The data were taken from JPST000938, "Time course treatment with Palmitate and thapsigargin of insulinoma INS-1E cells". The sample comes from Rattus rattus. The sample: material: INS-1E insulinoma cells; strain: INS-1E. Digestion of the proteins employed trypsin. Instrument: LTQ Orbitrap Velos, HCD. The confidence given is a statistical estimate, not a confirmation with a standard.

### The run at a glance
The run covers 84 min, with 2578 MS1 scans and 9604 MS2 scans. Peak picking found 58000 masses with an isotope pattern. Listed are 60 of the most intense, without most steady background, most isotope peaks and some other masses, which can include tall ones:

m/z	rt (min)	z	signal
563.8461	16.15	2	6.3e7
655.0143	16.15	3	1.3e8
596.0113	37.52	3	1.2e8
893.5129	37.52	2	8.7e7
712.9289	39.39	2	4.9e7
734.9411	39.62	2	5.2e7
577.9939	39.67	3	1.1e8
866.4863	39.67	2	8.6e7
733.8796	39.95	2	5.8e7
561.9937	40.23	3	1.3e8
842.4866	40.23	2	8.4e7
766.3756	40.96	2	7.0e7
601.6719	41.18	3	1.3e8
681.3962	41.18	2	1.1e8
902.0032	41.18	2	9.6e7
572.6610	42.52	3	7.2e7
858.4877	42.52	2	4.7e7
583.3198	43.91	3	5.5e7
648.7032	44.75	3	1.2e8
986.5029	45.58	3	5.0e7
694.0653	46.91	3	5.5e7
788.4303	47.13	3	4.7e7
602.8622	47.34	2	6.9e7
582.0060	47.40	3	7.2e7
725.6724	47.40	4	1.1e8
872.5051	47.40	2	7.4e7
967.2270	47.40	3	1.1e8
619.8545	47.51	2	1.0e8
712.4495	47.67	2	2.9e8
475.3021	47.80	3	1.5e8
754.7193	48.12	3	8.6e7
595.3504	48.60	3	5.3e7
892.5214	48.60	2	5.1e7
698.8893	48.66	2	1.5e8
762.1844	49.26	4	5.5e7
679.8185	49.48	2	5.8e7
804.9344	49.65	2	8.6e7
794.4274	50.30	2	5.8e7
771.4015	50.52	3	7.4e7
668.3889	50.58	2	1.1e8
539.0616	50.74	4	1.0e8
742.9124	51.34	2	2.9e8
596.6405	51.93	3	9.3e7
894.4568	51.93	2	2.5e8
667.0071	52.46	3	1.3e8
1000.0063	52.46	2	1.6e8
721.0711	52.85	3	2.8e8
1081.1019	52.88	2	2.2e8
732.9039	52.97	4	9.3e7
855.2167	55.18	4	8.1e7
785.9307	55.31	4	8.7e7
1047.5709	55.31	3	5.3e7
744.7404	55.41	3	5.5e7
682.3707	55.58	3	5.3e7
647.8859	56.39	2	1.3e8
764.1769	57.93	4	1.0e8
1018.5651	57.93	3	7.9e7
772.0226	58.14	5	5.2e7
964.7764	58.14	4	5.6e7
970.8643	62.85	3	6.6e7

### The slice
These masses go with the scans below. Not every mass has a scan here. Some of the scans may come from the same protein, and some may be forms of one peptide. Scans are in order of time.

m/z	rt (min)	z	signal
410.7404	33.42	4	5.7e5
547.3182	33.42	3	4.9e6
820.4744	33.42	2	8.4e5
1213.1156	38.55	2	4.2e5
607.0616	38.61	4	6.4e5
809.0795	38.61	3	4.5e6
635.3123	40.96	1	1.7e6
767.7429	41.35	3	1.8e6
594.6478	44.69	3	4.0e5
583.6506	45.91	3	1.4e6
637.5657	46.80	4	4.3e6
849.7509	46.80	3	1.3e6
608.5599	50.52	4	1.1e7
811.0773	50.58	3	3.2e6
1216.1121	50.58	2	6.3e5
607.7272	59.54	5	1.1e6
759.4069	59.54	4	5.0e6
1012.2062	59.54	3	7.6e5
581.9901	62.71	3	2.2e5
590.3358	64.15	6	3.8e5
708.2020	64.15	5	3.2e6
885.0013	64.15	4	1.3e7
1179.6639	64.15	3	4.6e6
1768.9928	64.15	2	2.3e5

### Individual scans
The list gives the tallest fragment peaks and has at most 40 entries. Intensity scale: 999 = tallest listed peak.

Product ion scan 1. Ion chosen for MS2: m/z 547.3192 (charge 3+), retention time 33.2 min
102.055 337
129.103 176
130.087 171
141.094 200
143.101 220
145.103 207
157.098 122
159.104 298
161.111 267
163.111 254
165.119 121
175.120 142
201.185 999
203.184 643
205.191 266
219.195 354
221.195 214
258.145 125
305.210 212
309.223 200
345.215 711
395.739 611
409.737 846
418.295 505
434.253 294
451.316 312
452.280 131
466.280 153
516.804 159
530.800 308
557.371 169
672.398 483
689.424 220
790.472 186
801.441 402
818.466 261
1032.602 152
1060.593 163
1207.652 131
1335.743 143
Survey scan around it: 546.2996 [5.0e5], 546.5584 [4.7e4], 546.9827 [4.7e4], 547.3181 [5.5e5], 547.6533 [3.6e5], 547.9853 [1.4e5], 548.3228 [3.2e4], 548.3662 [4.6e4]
Peak assignments: 102.055 = imm. E, 305.210 = cleaved tag, 345.215 = b3(2+), 409.737 = b4(2+), 418.295 = b1, 451.316 = y1, 466.280 = b5(2+), 530.800 = b6(2+), 557.371 = b2-NH3, 672.398 = b3-NH3, 689.424 = b3, 790.472 = a4, 801.441 = b4-NH3, 818.466 = b4, 1032.602 = a6, 1060.593 = b6
Interpretation: [+304.2054]-LRDEIEEK[+304.2054]
Posterior probability: 99%

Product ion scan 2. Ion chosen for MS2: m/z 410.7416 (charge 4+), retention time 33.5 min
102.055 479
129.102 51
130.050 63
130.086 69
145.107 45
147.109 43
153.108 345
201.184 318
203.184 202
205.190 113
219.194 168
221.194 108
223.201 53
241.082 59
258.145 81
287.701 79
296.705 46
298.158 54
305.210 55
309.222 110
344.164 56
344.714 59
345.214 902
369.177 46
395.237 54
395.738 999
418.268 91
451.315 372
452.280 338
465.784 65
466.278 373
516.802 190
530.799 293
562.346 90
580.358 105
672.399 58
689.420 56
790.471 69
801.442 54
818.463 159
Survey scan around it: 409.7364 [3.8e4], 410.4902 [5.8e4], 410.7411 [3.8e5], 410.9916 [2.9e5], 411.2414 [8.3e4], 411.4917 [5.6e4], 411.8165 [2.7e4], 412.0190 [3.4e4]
Same neutral mass as scan 1, at another charge and at about the same time. Shared peaks include scan 1's b3, b3(2+), b4, b5(2+), b6(2+) and y1.
Peak assignments: 102.055 = imm. E, 287.701 = b2(2+), 305.210 = cleaved tag, 345.214 = b3(2+), 451.315 = y1, 466.278 = b5(2+), 530.799 = b6(2+), 562.346 = y2-H2O, 580.358 = y2, 672.399 = b3-NH3, 689.420 = b3, 790.471 = a4, 801.442 = b4-NH3, 818.463 = b4
Interpretation: [+304.2054]-LRDEIEEK[+304.2054]
Posterior probability: 98%

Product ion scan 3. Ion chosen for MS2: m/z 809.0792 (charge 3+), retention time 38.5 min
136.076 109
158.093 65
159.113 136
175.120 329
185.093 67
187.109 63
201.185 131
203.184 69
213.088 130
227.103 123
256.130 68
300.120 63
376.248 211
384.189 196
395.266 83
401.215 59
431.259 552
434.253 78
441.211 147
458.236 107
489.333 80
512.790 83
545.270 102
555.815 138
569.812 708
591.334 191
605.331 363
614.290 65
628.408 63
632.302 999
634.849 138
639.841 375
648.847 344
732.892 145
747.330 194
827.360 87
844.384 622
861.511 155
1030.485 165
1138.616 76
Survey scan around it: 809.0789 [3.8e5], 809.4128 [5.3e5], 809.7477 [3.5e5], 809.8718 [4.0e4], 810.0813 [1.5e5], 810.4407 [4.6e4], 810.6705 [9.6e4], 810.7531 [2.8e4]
Peak assignments: 136.076 = imm. Y, 158.093 = y1-NH3, 159.113 = internal-SV-CO, 175.120 = y1, 185.093 = internal-PD-CO, 187.109 = internal-SV, 213.088 = internal-PD, 227.103 = internal-PE, 300.120 = internal-PDS, 376.248 = b1, 384.189 = y3-NH3, 401.215 = y3, 431.259 = b5(2+), 441.211 = y4-NH3, 458.236 = y4, 489.333 = b2, 512.790 = b6(2+), 545.270 = y5, 569.812 = b7(2+), 605.331 = b8(2+), 614.290 = y6-H2O, 628.408 = b3-NH3, 632.302 = y6, 639.841 = b9-H2O(2+), 648.847 = b9(2+), 732.892 = b11-H2O(2+), 747.330 = y7, 827.360 = y8-NH3, 844.384 = y8, 861.511 = b5, 1030.485 = y10, 1138.616 = b7
Interpretation: [+304.2054]-ALRTDYNASVSVPDSSGPER
Posterior probability: 99%

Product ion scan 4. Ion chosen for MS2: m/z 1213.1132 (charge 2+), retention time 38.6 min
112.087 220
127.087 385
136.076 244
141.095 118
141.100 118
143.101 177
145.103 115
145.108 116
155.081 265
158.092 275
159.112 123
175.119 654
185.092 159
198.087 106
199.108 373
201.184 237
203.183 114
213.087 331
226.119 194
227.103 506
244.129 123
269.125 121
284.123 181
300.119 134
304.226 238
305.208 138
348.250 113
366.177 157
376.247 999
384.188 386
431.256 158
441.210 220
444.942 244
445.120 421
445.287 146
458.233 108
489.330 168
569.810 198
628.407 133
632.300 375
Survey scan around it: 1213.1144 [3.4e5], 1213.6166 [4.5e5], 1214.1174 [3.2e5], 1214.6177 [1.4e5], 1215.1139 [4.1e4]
Same neutral mass as scan 3, in a different charge state and at about the same time. Recurring here: scan 3's b1, b2, y1, y4 and y6.
Peak assignments: 112.087 = imm. R-NH3, 136.076 = imm. Y, 158.092 = y1-NH3, 175.119 = y1, 284.123 = internal-GPE, 300.119 = internal-PDS, 305.208 = cleaved tag, 348.250 = a1, 376.247 = b1, 384.188 = y3-NH3, 441.210 = y4-NH3, 458.233 = y4, 489.330 = b2, 628.407 = b3-NH3, 632.300 = y6
Interpretation: [+304.2054]-ALRTDYNASVSVPDSSGPER
Posterior probability: 90%

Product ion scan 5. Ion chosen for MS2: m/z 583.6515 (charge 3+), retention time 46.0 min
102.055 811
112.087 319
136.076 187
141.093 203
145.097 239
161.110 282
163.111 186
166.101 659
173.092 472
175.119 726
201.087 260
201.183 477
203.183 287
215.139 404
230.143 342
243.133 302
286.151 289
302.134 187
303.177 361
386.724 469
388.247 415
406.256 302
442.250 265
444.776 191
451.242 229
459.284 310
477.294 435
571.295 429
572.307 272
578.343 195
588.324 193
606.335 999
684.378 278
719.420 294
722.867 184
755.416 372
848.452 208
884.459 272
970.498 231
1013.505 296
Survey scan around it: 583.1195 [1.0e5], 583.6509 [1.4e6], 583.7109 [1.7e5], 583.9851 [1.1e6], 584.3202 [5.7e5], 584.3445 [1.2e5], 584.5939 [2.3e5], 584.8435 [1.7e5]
Peak assignments: 102.055 = imm. E, 112.087 = imm. R-NH3, 173.092 = internal-AE-CO, 175.119 = y1, 201.087 = internal-AE, 215.139 = internal-EL-CO, 230.143 = y3(2+), 243.133 = internal-EL, 286.151 = y2-NH3, 303.177 = y2, 386.724 = y6(2+), 406.256 = b1, 442.250 = y3-NH3, 451.242 = y7(2+), 459.284 = y3, 477.294 = b2, 571.295 = y4-NH3, 572.307 = y9(2+), 578.343 = a3, 588.324 = y4, 606.335 = b3, 684.378 = y5-NH3, 719.420 = b4, 755.416 = y6-NH3, 848.452 = b5, 884.459 = y7-NH3, 1013.505 = y8-NH3
Interpretation: [+304.2054]-TAELEEALERQR
Posterior probability: 99%

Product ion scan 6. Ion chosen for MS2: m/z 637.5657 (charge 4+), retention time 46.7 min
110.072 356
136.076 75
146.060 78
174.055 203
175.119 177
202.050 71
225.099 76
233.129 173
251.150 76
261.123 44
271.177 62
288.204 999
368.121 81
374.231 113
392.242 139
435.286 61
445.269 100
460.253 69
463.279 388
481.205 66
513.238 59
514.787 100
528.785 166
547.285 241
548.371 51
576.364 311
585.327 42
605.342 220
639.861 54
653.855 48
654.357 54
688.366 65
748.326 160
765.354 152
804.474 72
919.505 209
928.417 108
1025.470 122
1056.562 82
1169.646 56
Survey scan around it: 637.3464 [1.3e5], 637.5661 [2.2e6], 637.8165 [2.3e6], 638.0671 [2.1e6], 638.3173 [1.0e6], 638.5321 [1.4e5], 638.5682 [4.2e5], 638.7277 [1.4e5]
Peak assignments: 110.072 = imm. H, 136.076 = imm. Y, 175.119 = y1, 225.099 = internal-HS, 233.129 = internal-PY-CO, 251.150 = internal-HL, 261.123 = internal-PY, 271.177 = y2-NH3, 288.204 = y2, 368.121 = internal-DDH, 392.242 = b1, 435.286 = a2, 445.269 = b2-H2O, 460.253 = y4, 463.279 = b2, 481.205 = internal-LDDH, 513.238 = y8(2+), 528.785 = b7(2+), 547.285 = y5, 548.371 = a3, 576.364 = b3, 585.327 = b8(2+), 653.855 = b9(2+), 654.357 = b9(2+) 13C, 688.366 = b10-H2O(2+), 748.326 = y6-NH3, 765.354 = y6, 804.474 = b5, 919.505 = b6, 928.417 = y7, 1025.470 = y8, 1056.562 = b7, 1169.646 = b8
Interpretation: [+304.2054]-SALLDDHLHSEPYW[+31.9898]SGDLR
Posterior probability: 90%

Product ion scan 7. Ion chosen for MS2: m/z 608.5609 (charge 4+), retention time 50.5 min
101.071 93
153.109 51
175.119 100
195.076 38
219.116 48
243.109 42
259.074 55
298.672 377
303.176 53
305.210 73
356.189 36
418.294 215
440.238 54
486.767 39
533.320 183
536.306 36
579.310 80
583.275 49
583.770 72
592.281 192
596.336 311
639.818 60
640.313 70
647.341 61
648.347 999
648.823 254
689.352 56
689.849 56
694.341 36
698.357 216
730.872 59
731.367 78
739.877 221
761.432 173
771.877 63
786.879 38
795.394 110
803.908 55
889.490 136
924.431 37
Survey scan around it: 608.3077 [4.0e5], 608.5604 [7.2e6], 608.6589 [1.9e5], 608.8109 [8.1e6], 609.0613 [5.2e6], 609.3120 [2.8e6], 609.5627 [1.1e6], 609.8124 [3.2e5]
Peak assignments: 101.071 = imm. Q, 175.119 = y1, 243.109 = internal-NQ, 298.672 = y4(2+), 303.176 = y2, 305.210 = cleaved tag, 356.189 = y5(2+), 418.294 = b1, 533.320 = b2, 579.310 = y4-NH3, 583.275 = y9-H2O(2+), 583.770 = y9-NH3(2+), 592.281 = y9(2+), 596.336 = y4, 639.818 = y10-H2O(2+), 640.313 = y10-NH3(2+), 648.347 = b3, 648.823 = y10(2+), 689.352 = y11-H2O(2+), 689.849 = y11-NH3(2+), 694.341 = y5-NH3, 698.357 = y11(2+), 739.877 = y12-CH4SO(2+), 761.432 = b4, 771.877 = y12(2+), 889.490 = b5, 924.431 = y7-NH3
Interpretation: [+304.2054]-IDDLQM[+15.9949]VLNQTEDHRQR
Posterior probability: 99%

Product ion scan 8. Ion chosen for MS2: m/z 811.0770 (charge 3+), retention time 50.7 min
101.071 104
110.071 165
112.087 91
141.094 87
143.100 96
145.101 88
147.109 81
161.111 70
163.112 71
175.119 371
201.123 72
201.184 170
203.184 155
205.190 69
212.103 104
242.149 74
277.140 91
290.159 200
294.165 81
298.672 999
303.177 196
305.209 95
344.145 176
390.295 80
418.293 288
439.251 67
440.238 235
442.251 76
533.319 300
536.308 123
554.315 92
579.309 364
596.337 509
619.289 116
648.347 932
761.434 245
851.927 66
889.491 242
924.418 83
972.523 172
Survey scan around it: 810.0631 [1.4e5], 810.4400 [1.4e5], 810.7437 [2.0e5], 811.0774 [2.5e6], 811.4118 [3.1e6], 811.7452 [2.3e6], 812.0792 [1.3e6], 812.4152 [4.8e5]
The same neutral mass as scan 7, in a different charge state and at about the same time. The peaks in common include that scan's b2, b3, b4, b5, y1, y2, y4 and y4(2+).
Peak assignments: 101.071 = imm. Q, 110.071 = imm. H, 112.087 = imm. R-NH3, 175.119 = y1, 242.149 = internal-LQ, 290.159 = y4-NH3(2+), 294.165 = internal-HR, 298.672 = y4(2+), 303.177 = y2, 305.209 = cleaved tag, 344.145 = internal-DDL, 418.293 = b1, 442.251 = y3-NH3, 533.319 = b2, 579.309 = y4-NH3, 596.337 = y4, 648.347 = b3, 761.434 = b4, 889.491 = b5, 972.523 = b6-CH4SO
Interpretation: [+304.2054]-IDDLQM[+15.9949]VLNQTEDHRQR
Posterior probability: 99%

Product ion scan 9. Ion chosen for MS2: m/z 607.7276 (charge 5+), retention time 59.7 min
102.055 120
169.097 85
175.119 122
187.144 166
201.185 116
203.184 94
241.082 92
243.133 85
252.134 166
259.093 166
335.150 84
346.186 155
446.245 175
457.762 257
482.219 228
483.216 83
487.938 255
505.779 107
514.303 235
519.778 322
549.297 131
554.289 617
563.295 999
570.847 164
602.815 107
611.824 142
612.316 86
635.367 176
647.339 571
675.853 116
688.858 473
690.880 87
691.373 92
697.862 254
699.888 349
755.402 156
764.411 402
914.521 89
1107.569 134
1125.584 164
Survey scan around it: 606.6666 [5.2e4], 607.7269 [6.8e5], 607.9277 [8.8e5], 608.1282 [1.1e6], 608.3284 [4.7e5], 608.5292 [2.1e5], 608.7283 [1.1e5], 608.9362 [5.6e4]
Peak assignments: 102.055 = imm. E, 169.097 = internal-PA, 175.119 = y1, 241.082 = internal-EE-H2O, 243.133 = internal-IE, 259.093 = internal-EE, 335.150 = y2, 346.186 = b3(2+), 446.245 = b5(2+), 457.762 = y4(2+), 482.219 = y3, 483.216 = y3 13C, 514.303 = y5(2+), 519.778 = b6(2+), 554.289 = b7-H2O(2+), 563.295 = b7(2+), 570.847 = y6(2+), 602.815 = b8-H2O(2+), 611.824 = b8(2+), 612.316 = b8(2+) 13C, 635.367 = y7(2+), 647.339 = b9(2+), 688.858 = b10-H2O(2+), 690.880 = y8-H2O(2+), 691.373 = b3, 697.862 = b10(2+), 699.888 = y8(2+), 755.402 = y9-H2O(2+), 764.411 = y9(2+), 914.521 = y4, 1107.569 = b7-H2O, 1125.584 = b7
Interpretation: [+304.2054]-DRDVTFSPATIEEELIK[+304.2054]FC[+57.0215]R
Posterior probability: 99%

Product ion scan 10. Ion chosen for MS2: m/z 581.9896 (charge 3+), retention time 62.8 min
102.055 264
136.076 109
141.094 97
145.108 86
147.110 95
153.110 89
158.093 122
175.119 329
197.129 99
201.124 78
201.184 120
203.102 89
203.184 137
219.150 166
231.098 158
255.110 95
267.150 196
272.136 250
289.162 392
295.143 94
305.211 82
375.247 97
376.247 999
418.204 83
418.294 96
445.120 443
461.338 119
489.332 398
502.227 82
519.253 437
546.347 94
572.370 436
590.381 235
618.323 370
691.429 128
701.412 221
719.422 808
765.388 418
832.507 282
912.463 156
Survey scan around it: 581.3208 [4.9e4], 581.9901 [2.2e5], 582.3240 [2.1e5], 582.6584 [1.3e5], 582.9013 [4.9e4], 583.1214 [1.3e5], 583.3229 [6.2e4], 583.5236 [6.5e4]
Peak assignments: 102.055 = imm. E, 158.093 = y1-NH3, 175.119 = y1, 201.124 = internal-VT, 203.102 = internal-TE-CO, 231.098 = internal-TE, 267.150 = internal-FF-CO, 272.136 = y2-NH3, 289.162 = y2, 295.143 = internal-FF, 305.211 = cleaved tag, 376.247 = b1, 418.204 = y3, 461.338 = a2, 489.332 = b2, 502.227 = y4-NH3, 519.253 = y4, 572.370 = b3-H2O, 590.381 = b3, 618.323 = y5, 691.429 = a4, 701.412 = b4-H2O, 719.422 = b4, 765.388 = y6, 832.507 = b5, 912.463 = y7
Interpretation: [+304.2054]-ALTELFFVTENR
Posterior probability: 99%

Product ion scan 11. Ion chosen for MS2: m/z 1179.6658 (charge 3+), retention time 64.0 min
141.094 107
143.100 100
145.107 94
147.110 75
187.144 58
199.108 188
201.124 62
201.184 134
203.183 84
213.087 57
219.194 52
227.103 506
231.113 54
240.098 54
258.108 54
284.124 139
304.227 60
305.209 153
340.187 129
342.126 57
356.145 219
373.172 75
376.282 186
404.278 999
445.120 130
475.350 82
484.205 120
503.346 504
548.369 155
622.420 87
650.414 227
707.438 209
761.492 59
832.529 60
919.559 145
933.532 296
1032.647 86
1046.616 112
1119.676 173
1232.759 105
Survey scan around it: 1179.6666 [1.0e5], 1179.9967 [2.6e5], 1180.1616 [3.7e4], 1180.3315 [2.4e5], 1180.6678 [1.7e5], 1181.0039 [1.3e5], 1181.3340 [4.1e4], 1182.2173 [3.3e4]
Peak assignments: 199.108 = internal-PE-CO, 201.124 = internal-VT, 213.087 = internal-DP, 227.103 = internal-PE, 240.098 = internal-EQ-H2O, 258.108 = internal-EQ, 284.124 = internal-GPE, 305.209 = cleaved tag, 340.187 = internal-PEL, 342.126 = internal-DPE, 356.145 = internal-PEE, 376.282 = a1, 404.278 = b1, 475.350 = a2, 484.205 = internal-PEEQ, 503.346 = b2, 548.369 = y2, 622.420 = a3, 650.414 = b3, 707.438 = b4, 761.492 = y4, 832.529 = y5, 919.559 = y6, 933.532 = b6, 1032.647 = y7, 1046.616 = b7, 1119.676 = y8, 1232.759 = y9
Interpretation: [+304.2054]-VVFGPELVTLDPEEQFTVLSLSAGRPK[+304.2054]
Posterior probability: 99%

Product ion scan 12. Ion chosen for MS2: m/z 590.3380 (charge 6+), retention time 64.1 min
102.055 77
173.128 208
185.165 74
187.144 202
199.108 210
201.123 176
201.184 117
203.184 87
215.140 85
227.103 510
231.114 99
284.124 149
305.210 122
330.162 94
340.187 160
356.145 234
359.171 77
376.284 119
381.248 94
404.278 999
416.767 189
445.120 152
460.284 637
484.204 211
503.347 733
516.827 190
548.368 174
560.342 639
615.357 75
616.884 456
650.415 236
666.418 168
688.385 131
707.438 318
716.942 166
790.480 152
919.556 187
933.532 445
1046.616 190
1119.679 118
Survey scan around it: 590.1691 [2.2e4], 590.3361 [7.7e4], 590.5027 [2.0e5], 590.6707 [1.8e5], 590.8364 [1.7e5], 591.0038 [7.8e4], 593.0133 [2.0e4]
Same neutral mass as scan 11, in a different charge state and at about the same time. Recurring here: that scan's b2, b3, b4, b6, b7, y2, y6 and y8.
Peak assignments: 102.055 = imm. E, 173.128 = internal-VT-CO, 187.144 = internal-TL-CO, 199.108 = internal-PE-CO, 201.123 = internal-VT, 215.140 = internal-TL, 227.103 = internal-PE, 284.124 = internal-GPE, 305.210 = cleaved tag, 330.162 = internal-TLD, 340.187 = internal-PEL, 356.145 = internal-PEE, 376.284 = a1, 381.248 = y4(2+), 404.278 = b1, 416.767 = y5(2+), 460.284 = y6(2+), 484.204 = internal-PEEQ, 503.347 = b2, 516.827 = y7(2+), 548.368 = y2, 560.342 = y8(2+), 616.884 = y9(2+), 650.415 = b3, 666.418 = y10(2+), 688.385 = y16(3+), 707.438 = b4, 716.942 = y11(2+), 790.480 = y12(2+), 919.556 = y6, 933.532 = b6, 1046.616 = b7, 1119.679 = y8
Interpretation: [+304.2054]-VVFGPELVTLDPEEQFTVLSLSAGRPK[+304.2054]
Posterior probability: 99%

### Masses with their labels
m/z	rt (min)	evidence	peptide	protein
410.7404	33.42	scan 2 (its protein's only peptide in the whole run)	[+304.2054]-LRDEIEEK[+304.2054]	Kif5c (rests on one peptide)
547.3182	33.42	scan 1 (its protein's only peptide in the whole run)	[+304.2054]-LRDEIEEK[+304.2054]	Kif5c (rests on one peptide)
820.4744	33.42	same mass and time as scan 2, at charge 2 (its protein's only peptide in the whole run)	[+304.2054]-LRDEIEEK[+304.2054]	Kif5c (rests on one peptide)
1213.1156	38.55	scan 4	[+304.2054]-ALRTDYNASVSVPDSSGPER	Hnrnpk
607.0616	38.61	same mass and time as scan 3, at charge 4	[+304.2054]-ALRTDYNASVSVPDSSGPER	Hnrnpk
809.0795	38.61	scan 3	[+304.2054]-ALRTDYNASVSVPDSSGPER	Hnrnpk
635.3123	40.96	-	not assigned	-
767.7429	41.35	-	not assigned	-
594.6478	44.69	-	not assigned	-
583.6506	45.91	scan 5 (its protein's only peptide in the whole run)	[+304.2054]-TAELEEALERQR	Ppfia3 (rests on one peptide)
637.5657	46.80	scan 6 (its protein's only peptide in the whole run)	[+304.2054]-SALLDDHLHSEPYW[+31.9898]SGDLR	Sun2 (rests on one peptide)
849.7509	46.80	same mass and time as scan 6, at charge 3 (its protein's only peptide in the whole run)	[+304.2054]-SALLDDHLHSEPYW[+31.9898]SGDLR	Sun2 (rests on one peptide)
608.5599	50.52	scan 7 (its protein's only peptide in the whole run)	[+304.2054]-IDDLQM[+15.9949]VLNQTEDHRQR	Atp6v0a1 (rests on one peptide)
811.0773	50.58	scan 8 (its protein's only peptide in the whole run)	[+304.2054]-IDDLQM[+15.9949]VLNQTEDHRQR	Atp6v0a1 (rests on one peptide)
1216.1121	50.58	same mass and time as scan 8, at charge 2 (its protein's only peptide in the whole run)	[+304.2054]-IDDLQM[+15.9949]VLNQTEDHRQR	Atp6v0a1 (rests on one peptide)
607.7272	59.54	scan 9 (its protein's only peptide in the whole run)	[+304.2054]-DRDVTFSPATIEEELIK[+304.2054]FC[+57.0215]R	Manf (rests on one peptide)
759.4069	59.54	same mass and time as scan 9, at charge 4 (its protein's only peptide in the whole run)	[+304.2054]-DRDVTFSPATIEEELIK[+304.2054]FC[+57.0215]R	Manf (rests on one peptide)
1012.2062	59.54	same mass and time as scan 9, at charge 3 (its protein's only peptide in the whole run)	[+304.2054]-DRDVTFSPATIEEELIK[+304.2054]FC[+57.0215]R	Manf (rests on one peptide)
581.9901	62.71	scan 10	[+304.2054]-ALTELFFVTENR	Zzef1
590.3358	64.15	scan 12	[+304.2054]-VVFGPELVTLDPEEQFTVLSLSAGRPK[+304.2054]	Mvp
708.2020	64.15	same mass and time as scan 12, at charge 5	[+304.2054]-VVFGPELVTLDPEEQFTVLSLSAGRPK[+304.2054]	Mvp
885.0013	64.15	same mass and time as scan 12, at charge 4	[+304.2054]-VVFGPELVTLDPEEQFTVLSLSAGRPK[+304.2054]	Mvp
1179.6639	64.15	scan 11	[+304.2054]-VVFGPELVTLDPEEQFTVLSLSAGRPK[+304.2054]	Mvp
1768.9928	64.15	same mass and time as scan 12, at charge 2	[+304.2054]-VVFGPELVTLDPEEQFTVLSLSAGRPK[+304.2054]	Mvp